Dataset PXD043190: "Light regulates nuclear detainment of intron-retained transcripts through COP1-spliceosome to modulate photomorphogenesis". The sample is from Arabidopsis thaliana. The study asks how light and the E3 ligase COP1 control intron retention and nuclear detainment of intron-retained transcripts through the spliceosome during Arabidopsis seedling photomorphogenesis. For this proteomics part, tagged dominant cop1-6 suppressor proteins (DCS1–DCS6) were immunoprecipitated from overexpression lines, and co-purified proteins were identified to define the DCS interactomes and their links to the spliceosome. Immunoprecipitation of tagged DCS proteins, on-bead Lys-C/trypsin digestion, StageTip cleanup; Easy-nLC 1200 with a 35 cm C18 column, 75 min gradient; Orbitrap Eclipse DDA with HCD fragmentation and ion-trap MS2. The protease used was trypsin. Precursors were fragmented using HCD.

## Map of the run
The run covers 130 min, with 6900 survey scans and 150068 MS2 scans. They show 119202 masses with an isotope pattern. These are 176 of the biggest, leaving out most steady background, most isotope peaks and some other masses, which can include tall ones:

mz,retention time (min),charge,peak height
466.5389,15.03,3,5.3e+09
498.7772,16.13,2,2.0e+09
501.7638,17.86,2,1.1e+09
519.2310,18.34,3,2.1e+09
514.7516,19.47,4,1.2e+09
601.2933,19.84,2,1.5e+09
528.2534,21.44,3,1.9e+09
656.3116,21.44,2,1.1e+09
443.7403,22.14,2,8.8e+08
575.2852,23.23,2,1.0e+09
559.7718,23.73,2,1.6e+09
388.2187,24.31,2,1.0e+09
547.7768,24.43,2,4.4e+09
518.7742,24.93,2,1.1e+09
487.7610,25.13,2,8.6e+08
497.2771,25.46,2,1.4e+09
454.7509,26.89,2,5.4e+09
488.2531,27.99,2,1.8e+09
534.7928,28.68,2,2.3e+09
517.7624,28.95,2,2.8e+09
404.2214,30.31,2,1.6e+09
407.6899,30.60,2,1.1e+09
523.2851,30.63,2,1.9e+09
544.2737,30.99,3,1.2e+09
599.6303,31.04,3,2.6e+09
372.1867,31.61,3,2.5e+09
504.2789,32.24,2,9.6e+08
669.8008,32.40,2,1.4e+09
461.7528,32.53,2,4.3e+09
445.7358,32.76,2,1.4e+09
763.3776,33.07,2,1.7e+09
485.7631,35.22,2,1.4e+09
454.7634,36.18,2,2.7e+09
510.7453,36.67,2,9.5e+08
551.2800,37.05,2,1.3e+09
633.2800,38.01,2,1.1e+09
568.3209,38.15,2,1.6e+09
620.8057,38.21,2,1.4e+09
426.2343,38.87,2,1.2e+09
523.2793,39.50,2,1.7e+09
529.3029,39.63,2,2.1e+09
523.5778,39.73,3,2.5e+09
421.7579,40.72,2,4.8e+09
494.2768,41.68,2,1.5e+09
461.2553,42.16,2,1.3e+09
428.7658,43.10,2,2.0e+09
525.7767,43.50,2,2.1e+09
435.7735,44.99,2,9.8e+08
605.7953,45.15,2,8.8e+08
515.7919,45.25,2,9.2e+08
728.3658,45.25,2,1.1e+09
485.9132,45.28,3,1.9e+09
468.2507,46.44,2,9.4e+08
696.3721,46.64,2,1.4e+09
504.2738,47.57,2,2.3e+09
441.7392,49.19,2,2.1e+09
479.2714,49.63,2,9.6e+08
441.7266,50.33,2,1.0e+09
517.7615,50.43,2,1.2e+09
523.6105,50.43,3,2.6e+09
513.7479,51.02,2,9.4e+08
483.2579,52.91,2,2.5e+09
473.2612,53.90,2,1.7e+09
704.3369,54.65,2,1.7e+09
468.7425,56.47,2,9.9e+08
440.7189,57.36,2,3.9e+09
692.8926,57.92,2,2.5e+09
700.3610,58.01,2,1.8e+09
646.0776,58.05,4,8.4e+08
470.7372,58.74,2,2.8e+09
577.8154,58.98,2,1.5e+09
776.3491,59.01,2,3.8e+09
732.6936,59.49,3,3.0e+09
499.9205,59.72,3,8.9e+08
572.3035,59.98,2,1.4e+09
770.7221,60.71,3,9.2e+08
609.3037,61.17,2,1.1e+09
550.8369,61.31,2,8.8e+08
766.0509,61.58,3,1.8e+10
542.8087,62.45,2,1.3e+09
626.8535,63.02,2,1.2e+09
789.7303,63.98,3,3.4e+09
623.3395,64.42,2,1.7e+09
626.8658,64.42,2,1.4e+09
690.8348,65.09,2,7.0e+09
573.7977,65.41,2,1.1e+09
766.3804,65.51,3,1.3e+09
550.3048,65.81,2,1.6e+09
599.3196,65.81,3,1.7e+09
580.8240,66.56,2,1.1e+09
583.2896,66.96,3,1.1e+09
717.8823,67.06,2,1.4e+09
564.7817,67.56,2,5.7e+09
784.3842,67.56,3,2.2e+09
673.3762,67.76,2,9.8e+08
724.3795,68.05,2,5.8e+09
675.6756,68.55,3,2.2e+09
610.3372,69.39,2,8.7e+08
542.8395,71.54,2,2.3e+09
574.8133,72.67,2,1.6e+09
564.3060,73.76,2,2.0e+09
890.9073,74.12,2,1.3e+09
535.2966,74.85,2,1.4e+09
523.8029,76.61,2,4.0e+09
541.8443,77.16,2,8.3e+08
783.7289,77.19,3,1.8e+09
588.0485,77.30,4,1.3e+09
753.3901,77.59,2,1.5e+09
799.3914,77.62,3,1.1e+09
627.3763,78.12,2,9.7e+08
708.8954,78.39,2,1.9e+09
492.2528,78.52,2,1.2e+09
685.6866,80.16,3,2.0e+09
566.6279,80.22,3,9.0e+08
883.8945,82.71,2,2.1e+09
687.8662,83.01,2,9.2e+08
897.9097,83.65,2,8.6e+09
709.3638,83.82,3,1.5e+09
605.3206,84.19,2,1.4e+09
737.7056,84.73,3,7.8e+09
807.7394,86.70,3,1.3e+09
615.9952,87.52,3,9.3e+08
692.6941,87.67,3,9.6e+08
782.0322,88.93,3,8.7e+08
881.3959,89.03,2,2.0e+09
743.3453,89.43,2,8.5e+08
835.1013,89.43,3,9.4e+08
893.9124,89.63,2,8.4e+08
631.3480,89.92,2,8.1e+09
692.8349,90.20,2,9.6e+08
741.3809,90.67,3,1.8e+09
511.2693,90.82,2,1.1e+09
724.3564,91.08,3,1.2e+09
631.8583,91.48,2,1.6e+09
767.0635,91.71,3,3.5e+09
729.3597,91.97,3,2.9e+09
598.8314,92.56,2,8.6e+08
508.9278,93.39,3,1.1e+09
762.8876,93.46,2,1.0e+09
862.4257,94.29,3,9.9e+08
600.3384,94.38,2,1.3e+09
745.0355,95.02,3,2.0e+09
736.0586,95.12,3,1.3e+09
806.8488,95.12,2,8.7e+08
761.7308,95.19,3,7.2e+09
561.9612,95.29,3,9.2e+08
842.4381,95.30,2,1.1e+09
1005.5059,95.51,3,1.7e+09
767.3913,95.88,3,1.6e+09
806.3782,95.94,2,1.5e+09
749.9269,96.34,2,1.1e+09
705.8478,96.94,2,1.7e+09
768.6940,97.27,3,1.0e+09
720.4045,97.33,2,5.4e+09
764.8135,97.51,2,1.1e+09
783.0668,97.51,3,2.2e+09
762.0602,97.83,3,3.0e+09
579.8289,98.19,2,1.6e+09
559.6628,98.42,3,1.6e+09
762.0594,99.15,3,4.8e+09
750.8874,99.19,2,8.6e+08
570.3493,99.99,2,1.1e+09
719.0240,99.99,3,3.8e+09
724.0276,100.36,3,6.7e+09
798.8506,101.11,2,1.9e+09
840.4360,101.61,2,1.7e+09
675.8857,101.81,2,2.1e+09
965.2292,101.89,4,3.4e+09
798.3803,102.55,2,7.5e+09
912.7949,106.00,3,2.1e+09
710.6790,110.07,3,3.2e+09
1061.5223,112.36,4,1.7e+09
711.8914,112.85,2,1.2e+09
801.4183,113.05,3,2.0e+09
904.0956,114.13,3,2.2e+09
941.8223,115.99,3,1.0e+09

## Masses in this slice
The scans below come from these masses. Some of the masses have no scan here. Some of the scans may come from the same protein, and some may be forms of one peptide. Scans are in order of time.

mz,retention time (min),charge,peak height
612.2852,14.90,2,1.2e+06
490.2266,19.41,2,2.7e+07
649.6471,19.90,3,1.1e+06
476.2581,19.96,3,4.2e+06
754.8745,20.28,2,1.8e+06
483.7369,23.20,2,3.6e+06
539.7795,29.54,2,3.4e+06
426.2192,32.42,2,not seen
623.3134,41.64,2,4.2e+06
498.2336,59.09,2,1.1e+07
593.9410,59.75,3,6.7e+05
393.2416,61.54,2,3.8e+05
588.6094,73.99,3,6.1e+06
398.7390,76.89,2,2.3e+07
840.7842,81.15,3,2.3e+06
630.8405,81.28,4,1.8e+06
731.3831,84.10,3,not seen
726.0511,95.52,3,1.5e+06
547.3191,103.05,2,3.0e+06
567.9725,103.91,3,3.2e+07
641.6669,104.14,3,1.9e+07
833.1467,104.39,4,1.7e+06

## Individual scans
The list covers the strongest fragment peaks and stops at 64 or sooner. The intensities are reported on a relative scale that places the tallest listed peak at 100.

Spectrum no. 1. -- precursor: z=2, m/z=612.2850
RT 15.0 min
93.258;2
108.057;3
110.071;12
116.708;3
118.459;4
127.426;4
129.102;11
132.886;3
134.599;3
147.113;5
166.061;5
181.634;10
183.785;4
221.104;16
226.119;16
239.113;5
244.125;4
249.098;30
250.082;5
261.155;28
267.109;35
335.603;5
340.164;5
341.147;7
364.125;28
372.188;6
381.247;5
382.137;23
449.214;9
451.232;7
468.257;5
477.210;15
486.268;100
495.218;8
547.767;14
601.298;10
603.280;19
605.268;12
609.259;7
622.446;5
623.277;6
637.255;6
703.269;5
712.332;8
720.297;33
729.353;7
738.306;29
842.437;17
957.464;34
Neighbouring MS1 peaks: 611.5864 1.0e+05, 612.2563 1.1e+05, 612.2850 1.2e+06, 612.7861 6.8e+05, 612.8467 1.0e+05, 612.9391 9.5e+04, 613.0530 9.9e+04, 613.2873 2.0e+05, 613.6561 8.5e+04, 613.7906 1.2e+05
Rank 1: EHDLQDPQNK
Match probability: 0.99
Not ruled out: n/a
Protein: hypothetical protein (At4g34290, A0A178UX40)
Ions assigned:
110.071 → imm(H)
129.102 → y1-H2O
147.113 → y1
226.119 → int PQ
239.113 → a2
249.098 → b2-H2O
261.155 → y2
267.109 → b2
340.164 → int PQN
341.147 → int QDP
364.125 → b3-H2O
372.188 → y3-NH3
382.137 → b3
468.257 → y4-H2O
477.210 → b4-H2O
486.268 → y4
495.218 → b4
547.767 → y9^2+
601.298 → y5
603.280 → precursor-H2O^2+
605.268 → b5-H2O
623.277 → b5
712.332 → y6-NH3
720.297 → b6-H2O
729.353 → y6
738.306 → b6
842.437 → y7
957.464 → y8

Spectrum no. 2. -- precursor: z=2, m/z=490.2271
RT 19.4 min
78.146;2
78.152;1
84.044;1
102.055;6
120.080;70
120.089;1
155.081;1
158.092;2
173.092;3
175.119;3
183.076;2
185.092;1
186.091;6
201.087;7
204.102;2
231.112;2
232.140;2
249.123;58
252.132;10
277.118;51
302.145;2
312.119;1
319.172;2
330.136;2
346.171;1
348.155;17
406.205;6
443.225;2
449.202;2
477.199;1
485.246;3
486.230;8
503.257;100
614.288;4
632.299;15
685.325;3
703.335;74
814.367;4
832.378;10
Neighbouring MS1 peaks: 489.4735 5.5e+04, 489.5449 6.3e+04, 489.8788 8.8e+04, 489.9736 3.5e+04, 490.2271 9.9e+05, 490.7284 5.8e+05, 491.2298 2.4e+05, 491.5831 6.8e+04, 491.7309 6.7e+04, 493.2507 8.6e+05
Rank 1: FEAEPSSGR
Match probability: 0.99
Not ruled out: n/a
Protein: Uncharacterized protein (AXX17_At3g46660, A0A384KXG3)
Ions assigned:
84.044 → imm(E-H2O)
102.055 → imm(E)
120.080 → imm(F)
158.092 → y1-NH3
173.092 → int EA-CO
175.119 → y1
183.076 → int EA-H2O
185.092 → int PS
201.087 → int EA
232.140 → y2
249.123 → a2
252.132 → y5^2+
277.118 → b2
302.145 → y3-NH3
319.172 → y3
348.155 → b3
406.205 → y4
449.202 → a4
477.199 → b4
485.246 → y5-H2O
486.230 → y5-NH3
503.257 → y5
614.288 → y6-H2O
632.299 → y6
685.325 → y7-H2O
703.335 → y7
814.367 → y8-H2O
832.378 → y8

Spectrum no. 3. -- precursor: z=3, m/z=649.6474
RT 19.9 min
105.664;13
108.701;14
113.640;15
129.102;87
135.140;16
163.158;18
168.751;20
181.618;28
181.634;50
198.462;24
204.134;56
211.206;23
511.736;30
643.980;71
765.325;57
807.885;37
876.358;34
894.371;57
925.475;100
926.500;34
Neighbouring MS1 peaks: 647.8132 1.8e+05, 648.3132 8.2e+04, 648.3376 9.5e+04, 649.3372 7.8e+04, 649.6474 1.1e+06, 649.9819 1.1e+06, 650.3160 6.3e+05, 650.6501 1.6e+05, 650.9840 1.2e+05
Rank 1: RPLLENSDKESSEEEGK
Match probability: 0.90
Not ruled out: n/a
Protein: Protein high chlorophyll fluorescent 107 (HCF107, Q8RWG2)
Ions assigned:
129.102 → y1-H2O
204.134 → y2
511.736 → y9^2+
765.325 → y7
807.885 → b14^2+
876.358 → y8-H2O
894.371 → y8
925.475 → b8

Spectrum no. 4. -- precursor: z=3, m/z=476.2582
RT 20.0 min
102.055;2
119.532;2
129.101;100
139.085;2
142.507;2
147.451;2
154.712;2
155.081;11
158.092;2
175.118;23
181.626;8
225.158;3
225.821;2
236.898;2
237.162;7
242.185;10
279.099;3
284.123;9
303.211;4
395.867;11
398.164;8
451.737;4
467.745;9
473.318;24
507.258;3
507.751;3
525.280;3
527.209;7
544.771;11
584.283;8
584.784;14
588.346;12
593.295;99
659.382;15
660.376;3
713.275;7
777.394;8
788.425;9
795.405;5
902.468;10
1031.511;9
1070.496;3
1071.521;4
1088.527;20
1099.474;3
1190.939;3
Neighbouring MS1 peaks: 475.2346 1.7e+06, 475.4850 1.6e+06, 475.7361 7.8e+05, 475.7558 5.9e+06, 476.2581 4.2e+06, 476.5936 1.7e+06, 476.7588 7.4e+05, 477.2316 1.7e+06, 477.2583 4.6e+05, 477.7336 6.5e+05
Rank 1: LKPGENEADGLKR
Match probability: 0.98
Not ruled out: n/a
Protein: Pre-mRNA cleavage factor Im 25 kDa subunit 2 (CFIS2, Q8GXS3)
Ions assigned:
102.055 → imm(E)
155.081 → int PG
158.092 → y1-NH3
175.118 → y1
225.158 → b2-NH3
237.162 → y4^2+
242.185 → b2
284.123 → int PGE
303.211 → y2
395.867 → y11^3+
398.164 → int PGEN
451.737 → y8^2+
473.318 → y4
507.258 → y9-H2O^2+
507.751 → y9-NH3^2+
527.209 → int PGENE
544.771 → y10^2+
584.283 → y11-H2O^2+
584.784 → y11-NH3^2+
588.346 → y5
593.295 → y11^2+
659.382 → y6
788.425 → y7
902.468 → y8
1031.511 → y9
1088.527 → y10

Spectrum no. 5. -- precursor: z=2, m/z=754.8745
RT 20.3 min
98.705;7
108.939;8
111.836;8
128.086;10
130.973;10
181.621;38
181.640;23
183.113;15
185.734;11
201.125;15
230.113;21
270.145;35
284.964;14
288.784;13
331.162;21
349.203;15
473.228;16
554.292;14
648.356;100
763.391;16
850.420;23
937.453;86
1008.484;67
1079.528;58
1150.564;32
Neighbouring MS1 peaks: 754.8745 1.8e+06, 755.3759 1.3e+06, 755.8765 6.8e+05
Rank 1: VTSAAAASSDPTTTTK
Match probability: 0.99
Not ruled out: n/a
Protein: hypothetical protein (At4g34290, A0A178UX40)
Ions assigned:
183.113 → b2-H2O
201.125 → b2
230.113 → int SAA
270.145 → b3-H2O
331.162 → int TSAA
554.292 → b7-H2O
648.356 → y6
763.391 → y7
850.420 → y8
937.453 → y9
1008.484 → y10
1079.528 → y11
1150.564 → y12

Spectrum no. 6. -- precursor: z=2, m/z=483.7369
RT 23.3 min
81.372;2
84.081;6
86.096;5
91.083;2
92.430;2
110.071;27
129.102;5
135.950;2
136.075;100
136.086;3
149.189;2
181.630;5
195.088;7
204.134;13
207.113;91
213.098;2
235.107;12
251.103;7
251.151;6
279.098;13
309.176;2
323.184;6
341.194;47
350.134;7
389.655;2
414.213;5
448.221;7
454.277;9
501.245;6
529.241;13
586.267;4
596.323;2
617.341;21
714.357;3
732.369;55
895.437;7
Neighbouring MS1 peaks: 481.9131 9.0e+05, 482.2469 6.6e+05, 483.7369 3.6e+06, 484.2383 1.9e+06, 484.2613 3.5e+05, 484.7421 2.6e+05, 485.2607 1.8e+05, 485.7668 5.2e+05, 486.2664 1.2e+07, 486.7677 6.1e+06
Rank 1: AYDYIHGK
Match probability: 0.99
Not ruled out: n/a
Protein: Galactolipid galactosyltransferase SFR2, chloroplastic (SFR2, Q93Y07)
Ions assigned:
84.081 → imm(K-NH3)
86.096 → imm(L/I)
110.071 → imm(H)
129.102 → y1-H2O
136.075 → imm(Y)
195.088 → int HG
204.134 → y2
207.113 → a2
235.107 → b2
251.103 → int YD-CO
251.151 → int IH
279.098 → int YD
309.176 → y5^2+
323.184 → y3-H2O
341.194 → y3
350.134 → b3
414.213 → int YIH
448.221 → y7^2+
454.277 → y4
529.241 → int DYIH
617.341 → y5
714.357 → y6-H2O
732.369 → y6
895.437 → y7

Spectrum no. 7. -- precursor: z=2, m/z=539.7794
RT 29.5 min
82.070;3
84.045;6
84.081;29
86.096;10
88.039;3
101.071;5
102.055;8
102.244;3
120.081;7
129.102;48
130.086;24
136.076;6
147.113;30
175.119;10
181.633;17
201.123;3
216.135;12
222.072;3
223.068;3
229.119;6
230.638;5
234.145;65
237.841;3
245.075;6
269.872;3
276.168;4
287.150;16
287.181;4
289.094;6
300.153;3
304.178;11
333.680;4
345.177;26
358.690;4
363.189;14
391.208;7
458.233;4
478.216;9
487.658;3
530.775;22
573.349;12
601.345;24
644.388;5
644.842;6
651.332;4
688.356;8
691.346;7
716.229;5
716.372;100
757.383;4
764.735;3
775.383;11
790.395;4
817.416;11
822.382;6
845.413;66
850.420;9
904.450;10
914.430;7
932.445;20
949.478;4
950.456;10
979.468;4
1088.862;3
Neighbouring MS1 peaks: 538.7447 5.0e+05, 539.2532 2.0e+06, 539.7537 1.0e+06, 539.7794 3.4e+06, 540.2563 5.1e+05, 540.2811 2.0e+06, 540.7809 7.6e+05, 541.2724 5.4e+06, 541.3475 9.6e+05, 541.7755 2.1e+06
Rank 1: FRSPIDESK
Match probability: 0.99
Not ruled out: n/a
Protein: Galactolipid galactosyltransferase SFR2, chloroplastic (SFR2, Q93Y07)
Ions assigned:
84.045 → imm(E-H2O)
84.081 → imm(K-NH3)
86.096 → imm(L/I)
88.039 → imm(D)
102.055 → imm(E)
120.081 → imm(F)
129.102 → y1-H2O
130.086 → y1-NH3
147.113 → y1
201.123 → int ID-CO
216.135 → y2-H2O
229.119 → int ID
234.145 → y2
245.075 → int DE
287.150 → b2-NH3
304.178 → b2
345.177 → y3-H2O
358.690 → b6^2+
363.189 → y3
391.208 → b3
478.216 → y4
530.775 → precursor-H2O^2+
573.349 → a5
601.345 → b5
688.356 → y6
716.372 → b6
775.383 → y7
817.416 → a7
845.413 → b7
904.450 → a8
914.430 → b8-H2O
932.445 → b8

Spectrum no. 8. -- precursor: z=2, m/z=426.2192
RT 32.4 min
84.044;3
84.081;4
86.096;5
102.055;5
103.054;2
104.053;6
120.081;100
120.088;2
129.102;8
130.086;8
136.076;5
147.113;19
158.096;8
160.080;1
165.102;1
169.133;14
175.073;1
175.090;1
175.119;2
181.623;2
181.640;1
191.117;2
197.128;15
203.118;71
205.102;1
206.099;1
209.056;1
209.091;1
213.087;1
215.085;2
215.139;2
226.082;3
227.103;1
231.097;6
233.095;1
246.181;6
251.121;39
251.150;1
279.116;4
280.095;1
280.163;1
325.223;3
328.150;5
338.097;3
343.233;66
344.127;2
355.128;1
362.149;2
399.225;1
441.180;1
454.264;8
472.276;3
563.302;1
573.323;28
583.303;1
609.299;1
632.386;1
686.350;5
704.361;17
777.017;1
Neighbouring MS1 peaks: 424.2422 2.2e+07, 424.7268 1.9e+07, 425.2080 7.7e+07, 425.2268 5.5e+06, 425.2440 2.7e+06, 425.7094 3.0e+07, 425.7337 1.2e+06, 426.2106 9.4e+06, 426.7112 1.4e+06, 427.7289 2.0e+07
Rank 1: FMTEPVK
Match probability: 0.99
Not ruled out: n/a
Protein: Eukaryotic initiation factor 4A-III homolog (EIF4A3, Q94A52)
Ions assigned:
84.044 → imm(E-H2O)
84.081 → imm(K-NH3)
102.055 → imm(E)
104.053 → imm(M)
120.081 → imm(F)
129.102 → y1-H2O
130.086 → y1-NH3
147.113 → y1
169.133 → int PV-CO
197.128 → int PV
205.102 → int MT-CO
209.091 → int EP-H2O
213.087 → int TE-H2O
215.085 → int MT-H2O
227.103 → int EP
231.097 → int TE
233.095 → int MT
246.181 → y2
251.121 → a2
279.116 → b2
325.223 → y3-H2O
328.150 → int TEP
343.233 → y3
362.149 → b3-H2O
454.264 → y4-H2O
472.276 → y4
573.323 → y5
686.350 → y6-H2O
704.361 → y6

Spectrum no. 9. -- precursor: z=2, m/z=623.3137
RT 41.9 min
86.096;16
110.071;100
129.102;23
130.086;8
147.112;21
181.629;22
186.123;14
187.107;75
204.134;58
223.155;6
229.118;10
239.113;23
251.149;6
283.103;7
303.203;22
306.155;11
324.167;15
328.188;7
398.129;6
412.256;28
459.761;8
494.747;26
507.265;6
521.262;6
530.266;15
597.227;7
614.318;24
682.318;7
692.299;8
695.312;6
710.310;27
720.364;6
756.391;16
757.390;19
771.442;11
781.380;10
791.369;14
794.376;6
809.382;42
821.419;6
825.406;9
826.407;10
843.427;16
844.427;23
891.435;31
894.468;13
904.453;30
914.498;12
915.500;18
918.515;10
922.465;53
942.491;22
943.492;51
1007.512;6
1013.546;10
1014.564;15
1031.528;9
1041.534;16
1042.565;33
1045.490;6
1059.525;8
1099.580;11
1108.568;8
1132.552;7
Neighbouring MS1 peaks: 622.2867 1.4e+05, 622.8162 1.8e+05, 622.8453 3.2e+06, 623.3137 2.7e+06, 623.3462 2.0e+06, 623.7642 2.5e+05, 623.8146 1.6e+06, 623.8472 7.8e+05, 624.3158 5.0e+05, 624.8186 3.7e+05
Rank 1: HTDDAGLVLHPA
Match probability: 0.99
Not ruled out: n/a
Protein: Galactolipid galactosyltransferase SFR2, chloroplastic (SFR2, Q93Y07)
Ions assigned:
86.096 → imm(L/I)
110.071 → imm(H)
187.107 → y2
223.155 → int LH-CO
239.113 → b2
251.149 → int LH
306.155 → y3-H2O
324.167 → y3
521.262 → b10-H2O^2+
530.266 → b10^2+
597.227 → b6
682.318 → a7
692.299 → b7-H2O
710.310 → b7
781.380 → a8
791.369 → b8-H2O
809.382 → b8
894.468 → a9
904.453 → b9-H2O
922.465 → b9
1007.512 → y10
1031.528 → a10
1059.525 → b10
1108.568 → y11

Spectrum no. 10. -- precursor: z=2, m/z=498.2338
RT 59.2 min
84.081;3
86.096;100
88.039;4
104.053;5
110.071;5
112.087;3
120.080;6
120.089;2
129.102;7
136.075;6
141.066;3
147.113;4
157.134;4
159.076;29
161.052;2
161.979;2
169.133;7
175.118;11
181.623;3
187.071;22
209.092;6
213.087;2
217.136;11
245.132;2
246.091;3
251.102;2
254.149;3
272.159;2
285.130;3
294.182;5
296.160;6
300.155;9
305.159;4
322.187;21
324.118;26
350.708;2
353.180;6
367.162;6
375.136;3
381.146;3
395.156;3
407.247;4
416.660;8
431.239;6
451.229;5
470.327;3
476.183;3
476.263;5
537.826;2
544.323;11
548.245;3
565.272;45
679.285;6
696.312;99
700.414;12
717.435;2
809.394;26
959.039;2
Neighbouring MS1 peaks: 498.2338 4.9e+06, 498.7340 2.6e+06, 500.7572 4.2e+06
Rank 1: DAIMNEFR
Match probability: 0.99
Not ruled out: n/a
Protein: Eukaryotic initiation factor 4A-III homolog (EIF4A3, Q94A52)
Ions assigned:
86.096 → imm(L/I)
88.039 → a1
104.053 → imm(M)
112.087 → imm(R-NH3)
120.080 → imm(F)
159.076 → a2
175.118 → y1
187.071 → b2
217.136 → int IM-CO
245.132 → int IM
246.091 → int MN
272.159 → a3
300.155 → b3
305.159 → y2-NH3
322.187 → y2
451.229 → y3
548.245 → y4-NH3
565.272 → y4
679.285 → y5-NH3
696.312 → y5
809.394 → y6

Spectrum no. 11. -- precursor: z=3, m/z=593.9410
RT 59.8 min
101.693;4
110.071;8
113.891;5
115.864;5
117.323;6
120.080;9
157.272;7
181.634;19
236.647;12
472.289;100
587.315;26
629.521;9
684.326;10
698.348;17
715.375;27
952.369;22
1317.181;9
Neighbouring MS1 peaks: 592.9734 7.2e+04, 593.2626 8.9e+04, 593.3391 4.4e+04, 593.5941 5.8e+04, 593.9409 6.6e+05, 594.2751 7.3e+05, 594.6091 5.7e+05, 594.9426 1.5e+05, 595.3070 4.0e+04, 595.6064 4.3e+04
Rank 1: FGHYQM(ox)DGLQDPLSR
Match probability: 0.90
Not ruled out: n/a
Protein: Galactolipid galactosyltransferase SFR2, chloroplastic (SFR2, Q93Y07)
Ions assigned:
110.071 → imm(H)
120.080 → imm(F)
236.647 → y4^2+
472.289 → y4
587.315 → y5
698.348 → y6-NH3
715.375 → y6
952.369 → b8

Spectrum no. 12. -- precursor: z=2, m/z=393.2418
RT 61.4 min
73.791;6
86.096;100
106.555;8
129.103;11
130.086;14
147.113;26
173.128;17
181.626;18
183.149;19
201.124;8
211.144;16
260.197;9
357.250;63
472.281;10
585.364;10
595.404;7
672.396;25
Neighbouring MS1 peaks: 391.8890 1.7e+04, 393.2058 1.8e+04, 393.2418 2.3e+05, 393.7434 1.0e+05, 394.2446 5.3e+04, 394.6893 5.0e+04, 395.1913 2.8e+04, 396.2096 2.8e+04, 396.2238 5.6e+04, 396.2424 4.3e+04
Rank 1: LSLDPLK
Match probability: 0.99
Not ruled out: n/a
Protein: Protein high chlorophyll fluorescent 107 (HCF107, Q8RWG2)
Ions assigned:
86.096 → imm(L/I)
129.103 → y1-H2O
130.086 → y1-NH3
147.113 → y1
173.128 → a2
183.149 → int PL-CO
201.124 → b2
211.144 → int PL
260.197 → y2
357.250 → y3
472.281 → y4
585.364 → y5
672.396 → y6

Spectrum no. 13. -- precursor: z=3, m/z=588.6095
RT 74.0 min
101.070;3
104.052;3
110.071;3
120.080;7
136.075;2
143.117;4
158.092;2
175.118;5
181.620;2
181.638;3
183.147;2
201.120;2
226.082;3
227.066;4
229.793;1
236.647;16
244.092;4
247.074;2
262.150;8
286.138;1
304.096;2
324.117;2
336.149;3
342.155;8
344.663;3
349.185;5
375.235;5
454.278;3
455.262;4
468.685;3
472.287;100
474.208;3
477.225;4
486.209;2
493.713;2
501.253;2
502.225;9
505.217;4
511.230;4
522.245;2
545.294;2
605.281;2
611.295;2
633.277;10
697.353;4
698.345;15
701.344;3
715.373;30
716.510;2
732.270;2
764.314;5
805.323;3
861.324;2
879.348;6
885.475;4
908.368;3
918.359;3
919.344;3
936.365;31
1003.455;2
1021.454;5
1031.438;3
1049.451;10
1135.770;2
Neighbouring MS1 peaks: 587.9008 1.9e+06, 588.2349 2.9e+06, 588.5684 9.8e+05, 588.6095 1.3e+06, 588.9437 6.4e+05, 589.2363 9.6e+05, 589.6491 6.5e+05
Relative to scan 11, the neutral mass is about 15.99 Da lighter. Shared peaks include scan 11's y4, y4^2+ and y6. Shifted by that mass: that scan's b8 to 936.365.
Rank 1: FGHYQMDGLQDPLSR
Match probability: 0.99
Not ruled out: n/a
Protein: Galactolipid galactosyltransferase SFR2, chloroplastic (SFR2, Q93Y07)
Ions assigned:
101.070 → imm(Q)
104.052 → imm(M)
110.071 → imm(H)
120.080 → imm(F)
136.075 → imm(Y)
158.092 → y1-NH3
175.118 → y1
236.647 → y4^2+
244.092 → int QD
247.074 → int MD
262.150 → y2
286.138 → int DGL
304.096 → int MDG
342.155 → b3
349.185 → y6-H2O^2+
375.235 → y3
454.278 → y4-H2O
455.262 → y4-NH3
468.685 → b8^2+
472.287 → y4
477.225 → a4
486.209 → int GHYQ
505.217 → b4
605.281 → a5
633.277 → b5
698.345 → y6-NH3
715.373 → y6
764.314 → b6
879.348 → b7
885.475 → y8
908.368 → a8
918.359 → b8-H2O
919.344 → b8-NH3
936.365 → b8
1021.454 → a9
1031.438 → b9-H2O
1049.451 → b9

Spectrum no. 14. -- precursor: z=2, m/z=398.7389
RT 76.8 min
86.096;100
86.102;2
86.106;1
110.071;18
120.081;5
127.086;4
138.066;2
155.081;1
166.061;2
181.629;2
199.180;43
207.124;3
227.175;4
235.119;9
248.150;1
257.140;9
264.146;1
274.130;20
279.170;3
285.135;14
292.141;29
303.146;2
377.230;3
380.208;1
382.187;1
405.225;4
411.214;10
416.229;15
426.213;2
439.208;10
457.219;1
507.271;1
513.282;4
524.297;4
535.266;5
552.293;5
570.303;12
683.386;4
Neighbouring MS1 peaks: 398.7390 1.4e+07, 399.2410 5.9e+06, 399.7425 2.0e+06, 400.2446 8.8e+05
Rank 1: LIGPHFL
Match probability: 0.99
Not ruled out: n/a
Protein: hypothetical protein (At4g34290, A0A178UX40)
Ions assigned:
86.096 → imm(L/I)
110.071 → imm(H)
120.081 → imm(F)
127.086 → int GP-CO
155.081 → int GP
199.180 → a2
207.124 → int PH-CO
227.175 → b2
235.119 → int PH
257.140 → int HF-CO
279.170 → y2
285.135 → int HF
292.141 → int GPH
382.187 → int PHF
405.225 → int IGPH
416.229 → y3
439.208 → int GPHF
513.282 → y4
570.303 → y5
683.386 → y6

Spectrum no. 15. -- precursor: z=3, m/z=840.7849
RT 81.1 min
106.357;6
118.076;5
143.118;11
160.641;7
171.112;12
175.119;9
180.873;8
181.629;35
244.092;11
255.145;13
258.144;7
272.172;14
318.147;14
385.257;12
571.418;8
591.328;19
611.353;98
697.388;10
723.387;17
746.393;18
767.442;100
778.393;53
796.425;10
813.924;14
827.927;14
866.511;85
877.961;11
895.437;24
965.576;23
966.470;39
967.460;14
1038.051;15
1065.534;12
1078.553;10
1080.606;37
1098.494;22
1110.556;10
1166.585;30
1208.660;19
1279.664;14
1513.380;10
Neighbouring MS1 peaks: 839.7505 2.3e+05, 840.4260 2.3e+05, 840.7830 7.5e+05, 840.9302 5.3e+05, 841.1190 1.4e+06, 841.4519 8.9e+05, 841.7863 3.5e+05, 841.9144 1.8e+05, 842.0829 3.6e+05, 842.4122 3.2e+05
Rank 1: GIM(ox)KPRPVSQAMQDVVGVPEIPR
Match probability: 0.99
Not ruled out: n/a
Protein: hypothetical protein (At4g34290, A0A178UX40)
Ions assigned:
143.118 → a2
171.112 → b2
175.119 → y1
244.092 → int QD
255.145 → y2-NH3
272.172 → y2
318.147 → b3
385.257 → y3
591.328 → b11^2+
611.353 → y5
767.442 → y7
778.393 → b14^2+
827.927 → b15^2+
866.511 → y8
965.576 → y9
1038.051 → y19^2+
1080.606 → y10
1208.660 → y11

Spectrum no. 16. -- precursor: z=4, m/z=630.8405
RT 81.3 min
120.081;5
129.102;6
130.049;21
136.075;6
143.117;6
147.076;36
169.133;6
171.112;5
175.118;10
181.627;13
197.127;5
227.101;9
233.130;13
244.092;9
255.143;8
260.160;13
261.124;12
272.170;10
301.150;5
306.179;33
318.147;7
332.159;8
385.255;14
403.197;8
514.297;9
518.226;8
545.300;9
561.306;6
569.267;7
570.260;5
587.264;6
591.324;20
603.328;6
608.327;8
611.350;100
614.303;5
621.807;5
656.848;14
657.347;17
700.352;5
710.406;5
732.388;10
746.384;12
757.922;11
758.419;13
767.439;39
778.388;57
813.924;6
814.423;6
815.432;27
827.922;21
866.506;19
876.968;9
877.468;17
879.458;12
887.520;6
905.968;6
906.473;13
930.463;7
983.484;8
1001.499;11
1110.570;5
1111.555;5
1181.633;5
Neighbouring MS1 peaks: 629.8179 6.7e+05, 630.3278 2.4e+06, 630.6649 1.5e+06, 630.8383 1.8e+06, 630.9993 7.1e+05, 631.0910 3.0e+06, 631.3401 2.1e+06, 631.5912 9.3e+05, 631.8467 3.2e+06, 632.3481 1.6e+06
The same neutral mass as scan 15, at another charge and at about the same time. The peaks in common include scan 15's b14^2+, b15^2+, y1, y2, y3, y5, y7 and y8.
Rank 1: GIM(ox)KPRPVSQAMQDVVGVPEIPR
Match probability: 0.99
Not ruled out: n/a
Protein: hypothetical protein (At4g34290, A0A178UX40)
Ions assigned:
143.117 → a2
169.133 → int PV-CO
171.112 → b2
175.118 → y1
197.127 → int PV
227.101 → int PE
233.130 → int IM(ox)-CO
244.092 → int QD
255.143 → y2-NH3
261.124 → int IM(ox)
272.170 → y2
306.179 → y5^2+
318.147 → b3
385.255 → y3
514.297 → y4
591.324 → b11^2+
611.350 → y5
656.848 → b12^2+
657.347 → b12^2+ isotope
767.439 → y7
778.388 → b14^2+
827.922 → b15^2+
866.506 → y8
905.968 → b17^2+
906.473 → b17^2+ isotope
1181.633 → b11

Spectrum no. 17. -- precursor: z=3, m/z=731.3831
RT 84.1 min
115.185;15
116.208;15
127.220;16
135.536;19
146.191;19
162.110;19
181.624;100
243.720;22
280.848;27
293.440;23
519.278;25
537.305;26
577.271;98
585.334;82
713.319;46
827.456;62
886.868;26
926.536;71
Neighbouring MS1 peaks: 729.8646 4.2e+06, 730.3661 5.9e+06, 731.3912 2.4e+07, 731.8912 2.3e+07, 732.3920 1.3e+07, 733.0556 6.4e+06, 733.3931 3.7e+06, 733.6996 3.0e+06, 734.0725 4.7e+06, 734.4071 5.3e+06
Rank 1: PRPVSPEM(ox)QDIVELPEIAR
Match probability: 0.90
Not ruled out: n/a
Protein: a variant or close relative of hypothetical protein (At4g34290, A0A178UX40)
Ions assigned:
537.305 → b5
577.271 → b10^2+
585.334 → y5
827.456 → y7
926.536 → y8

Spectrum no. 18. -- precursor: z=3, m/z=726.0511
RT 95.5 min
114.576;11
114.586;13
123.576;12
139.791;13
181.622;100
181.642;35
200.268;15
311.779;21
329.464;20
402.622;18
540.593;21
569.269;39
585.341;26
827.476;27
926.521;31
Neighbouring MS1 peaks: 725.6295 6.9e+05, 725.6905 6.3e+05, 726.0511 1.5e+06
Compared with scan 17, this peptide measures about 16.00 Da lighter. The peaks in common include that scan's y5 and y8. Shifted by that mass, divided by the ion's charge: that scan's b10^2+ to 569.269.
Rank 1: PRPVSPEMQDIVELPEIAR
Match probability: 0.60
Not ruled out: n/a
Protein: a variant or close relative of hypothetical protein (At4g34290, A0A178UX40), if the peptide is right
Ions assigned:
569.269 → b10^2+
585.341 → y5
827.476 → y7
926.521 → y8

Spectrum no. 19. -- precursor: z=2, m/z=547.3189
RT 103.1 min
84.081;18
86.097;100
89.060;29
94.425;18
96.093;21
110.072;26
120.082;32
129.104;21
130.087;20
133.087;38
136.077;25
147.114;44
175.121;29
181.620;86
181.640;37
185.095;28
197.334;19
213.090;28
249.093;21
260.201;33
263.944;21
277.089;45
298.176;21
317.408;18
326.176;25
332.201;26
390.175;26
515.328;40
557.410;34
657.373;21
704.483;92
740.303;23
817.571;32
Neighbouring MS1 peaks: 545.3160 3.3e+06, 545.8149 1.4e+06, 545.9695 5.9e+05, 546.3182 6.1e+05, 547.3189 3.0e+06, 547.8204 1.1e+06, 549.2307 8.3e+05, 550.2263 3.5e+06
Rank 1: M(ox)ELFALLIK
Match probability: 0.99
Not ruled out: n/a
Protein: Galactolipid galactosyltransferase SFR2, chloroplastic (SFR2, Q93Y07)
Ions assigned:
84.081 → imm(K-NH3)
86.097 → imm(L/I)
120.082 → imm(F)
129.104 → y1-H2O
130.087 → y1-NH3
147.114 → y1
213.090 → b2-CH4SO
249.093 → a2
260.201 → y2
277.089 → b2
326.176 → b3-CH4SO
332.201 → int LFA
390.175 → b3
515.328 → precursor-CH4SO^2+
557.410 → y5
657.373 → b6-CH4SO
704.483 → y6
817.571 → y7

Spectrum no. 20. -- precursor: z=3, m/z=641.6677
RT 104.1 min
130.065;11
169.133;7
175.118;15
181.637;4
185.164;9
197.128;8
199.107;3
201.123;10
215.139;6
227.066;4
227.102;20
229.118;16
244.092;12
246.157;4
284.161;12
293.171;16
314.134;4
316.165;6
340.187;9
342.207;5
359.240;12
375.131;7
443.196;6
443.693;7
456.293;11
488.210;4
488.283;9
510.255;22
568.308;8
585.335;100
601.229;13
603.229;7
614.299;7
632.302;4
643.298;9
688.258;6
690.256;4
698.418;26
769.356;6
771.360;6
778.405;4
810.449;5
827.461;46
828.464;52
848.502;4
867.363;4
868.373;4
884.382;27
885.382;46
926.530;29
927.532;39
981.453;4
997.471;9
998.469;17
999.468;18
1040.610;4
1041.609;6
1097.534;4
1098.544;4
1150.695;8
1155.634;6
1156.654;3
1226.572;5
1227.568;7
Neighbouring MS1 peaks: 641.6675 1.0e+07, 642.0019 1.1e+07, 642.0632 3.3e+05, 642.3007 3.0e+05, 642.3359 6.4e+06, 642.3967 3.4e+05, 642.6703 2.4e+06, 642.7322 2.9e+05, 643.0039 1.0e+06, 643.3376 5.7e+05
Relative to scan 17, the neutral mass is about 269.15 Da lighter. Recurring here: that scan's y5, y7 and y8.
Rank 1: PVSPEMQDIVELPEIAR
Match probability: 0.99
Not ruled out: n/a
Protein: a variant or close relative of hypothetical protein (At4g34290, A0A178UX40)
Ions assigned:
169.133 → a2
175.118 → y1
197.128 → b2
199.107 → int PE-CO
201.123 → int DI-CO
227.102 → int PE
229.118 → int DI
244.092 → int QD
246.157 → y2
284.161 → b3
293.171 → y5^2+
314.134 → int SPE
340.187 → int ELP
359.240 → y3
375.131 → int MQD
488.283 → y4
510.255 → b5
568.308 → y5-NH3
585.335 → y5
601.229 → int PEMQD
698.418 → y6
769.356 → b7
827.461 → y7
867.363 → b8-NH3
868.373 → b8-NH3 isotope
884.382 → b8
926.530 → y8
997.471 → b9

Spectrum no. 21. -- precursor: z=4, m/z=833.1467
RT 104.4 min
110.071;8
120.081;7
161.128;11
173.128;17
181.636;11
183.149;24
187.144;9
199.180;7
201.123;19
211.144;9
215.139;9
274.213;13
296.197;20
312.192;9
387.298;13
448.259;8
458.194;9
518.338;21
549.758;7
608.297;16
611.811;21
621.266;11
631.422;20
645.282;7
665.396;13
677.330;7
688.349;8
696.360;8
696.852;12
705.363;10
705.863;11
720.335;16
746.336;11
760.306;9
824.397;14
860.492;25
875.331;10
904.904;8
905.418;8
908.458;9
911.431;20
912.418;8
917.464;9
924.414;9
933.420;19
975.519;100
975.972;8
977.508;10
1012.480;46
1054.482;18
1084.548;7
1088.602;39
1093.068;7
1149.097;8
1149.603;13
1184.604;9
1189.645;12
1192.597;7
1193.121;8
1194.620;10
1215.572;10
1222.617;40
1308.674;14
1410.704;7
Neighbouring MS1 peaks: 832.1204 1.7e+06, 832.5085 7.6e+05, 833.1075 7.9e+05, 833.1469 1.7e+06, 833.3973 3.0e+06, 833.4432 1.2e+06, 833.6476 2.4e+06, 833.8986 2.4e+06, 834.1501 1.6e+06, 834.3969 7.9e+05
Rank 1: RGGGAMDDDKLVFETTDGIEPITSFNDMGIK
Match probability: 0.90
Not ruled out: n/a
Protein: Eukaryotic initiation factor 4A-III homolog (EIF4A3, Q94A52)
Ions assigned:
120.081 → imm(F)
312.192 → int PIT
448.259 → y4
549.758 → b11-H2O^2+
608.297 → b12^2+
611.811 → y11^2+
645.282 → b7
677.330 → y6
760.306 → b8
824.397 → y7
875.331 → b9
904.904 → b17^2+
911.431 → y8
924.414 → b18-H2O^2+
933.420 → b18^2+
1012.480 → y9
1054.482 → b20^2+
1215.572 → b12
1222.617 → y11

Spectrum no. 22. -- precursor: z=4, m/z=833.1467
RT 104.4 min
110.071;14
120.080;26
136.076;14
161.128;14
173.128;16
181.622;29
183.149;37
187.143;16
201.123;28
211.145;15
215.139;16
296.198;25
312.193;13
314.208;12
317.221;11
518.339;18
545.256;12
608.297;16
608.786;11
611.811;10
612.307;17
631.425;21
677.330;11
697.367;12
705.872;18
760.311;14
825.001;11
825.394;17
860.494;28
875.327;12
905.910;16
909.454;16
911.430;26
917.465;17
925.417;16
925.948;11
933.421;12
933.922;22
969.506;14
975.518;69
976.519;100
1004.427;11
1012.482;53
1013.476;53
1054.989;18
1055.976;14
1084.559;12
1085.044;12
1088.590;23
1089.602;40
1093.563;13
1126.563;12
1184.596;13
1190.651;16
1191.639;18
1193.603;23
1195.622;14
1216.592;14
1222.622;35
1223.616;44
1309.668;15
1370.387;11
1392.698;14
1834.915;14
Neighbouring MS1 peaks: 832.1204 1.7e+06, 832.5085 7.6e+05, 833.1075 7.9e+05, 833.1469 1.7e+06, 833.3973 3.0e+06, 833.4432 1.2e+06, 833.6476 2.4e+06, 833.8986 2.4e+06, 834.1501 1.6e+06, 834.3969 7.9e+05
Same precursor as scan 21 and at about the same time. Recurring here: that scan's b9, b12^2+, b18^2+, y6, y8, y9, y11 and y11^2+.
Rank 1: RGGGAMDDDKLVFETTDGIEPITSFNDMGIK
Match probability: 0.90
Not ruled out: n/a
Protein: Eukaryotic initiation factor 4A-III homolog (EIF4A3, Q94A52)
Ions assigned:
120.080 → imm(F)
317.221 → y3
608.297 → b12^2+
611.811 → y11^2+
677.330 → y6
760.311 → b8
875.327 → b9
911.430 → y8
933.421 → b18^2+
933.922 → b18^2+ isotope
1012.482 → y9
1013.476 → y9 isotope
1222.622 → y11
1223.616 → y11 isotope

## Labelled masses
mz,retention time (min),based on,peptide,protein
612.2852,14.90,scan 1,EHDLQDPQNK,hypothetical protein (A0A178UX40)
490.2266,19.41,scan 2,FEAEPSSGR,Uncharacterized protein (A0A384KXG3)
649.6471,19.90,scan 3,RPLLENSDKESSEEEGK,HCF107
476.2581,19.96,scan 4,LKPGENEADGLKR,CFIS2
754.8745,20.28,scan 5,VTSAAAASSDPTTTTK,hypothetical protein (A0A178UX40)
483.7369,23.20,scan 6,AYDYIHGK,SFR2
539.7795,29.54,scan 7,FRSPIDESK,SFR2
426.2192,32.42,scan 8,FMTEPVK,EIF4A3
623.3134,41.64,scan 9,HTDDAGLVLHPA,SFR2
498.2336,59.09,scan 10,DAIMNEFR,EIF4A3
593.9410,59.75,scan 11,FGHYQM(ox)DGLQDPLSR,SFR2
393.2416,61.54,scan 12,LSLDPLK,HCF107
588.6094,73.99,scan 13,FGHYQMDGLQDPLSR,SFR2
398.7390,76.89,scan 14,LIGPHFL,hypothetical protein (A0A178UX40)
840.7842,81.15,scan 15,GIM(ox)KPRPVSQAMQDVVGVPEIPR,hypothetical protein (A0A178UX40)
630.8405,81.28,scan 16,GIM(ox)KPRPVSQAMQDVVGVPEIPR,hypothetical protein (A0A178UX40)
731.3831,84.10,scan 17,PRPVSPEM(ox)QDIVELPEIAR,a variant or close relative of hypothetical protein (A0A178UX40)
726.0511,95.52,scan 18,PRPVSPEMQDIVELPEIAR (uncertain),"a variant or close relative of hypothetical protein (A0A178UX40), if the peptide is right"
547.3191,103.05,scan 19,M(ox)ELFALLIK,SFR2
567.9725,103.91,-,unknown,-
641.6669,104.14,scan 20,PVSPEMQDIVELPEIAR,a variant or close relative of hypothetical protein (A0A178UX40)
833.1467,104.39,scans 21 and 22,RGGGAMDDDKLVFETTDGIEPITSFNDMGIK,EIF4A3

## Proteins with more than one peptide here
- Scans 1, 5, 14, 15, 16, 17 and 20: 6 peptides of hypothetical protein (At4g34290, A0A178UX40) or of its close relatives. Scan 18 may belong here too.
- Scans 3 and 12: 2 peptides of Protein high chlorophyll fluorescent 107 (HCF107, Q8RWG2). These scans cover residues 104-120 and 625-631 of its 652 residues.
- Scans 6, 7, 9, 11, 13 and 19: 5 peptides of Galactolipid galactosyltransferase SFR2, chloroplastic (SFR2, Q93Y07). These scans cover residues 1-9, 37-45, 315-322, 568-582 and 605-616 of its 622 residues.
- Scans 8, 10, 21 and 22: 3 peptides of Eukaryotic initiation factor 4A-III homolog (EIF4A3, Q94A52). These scans cover residues 13-43, 229-235 and 314-321 of its 408 residues.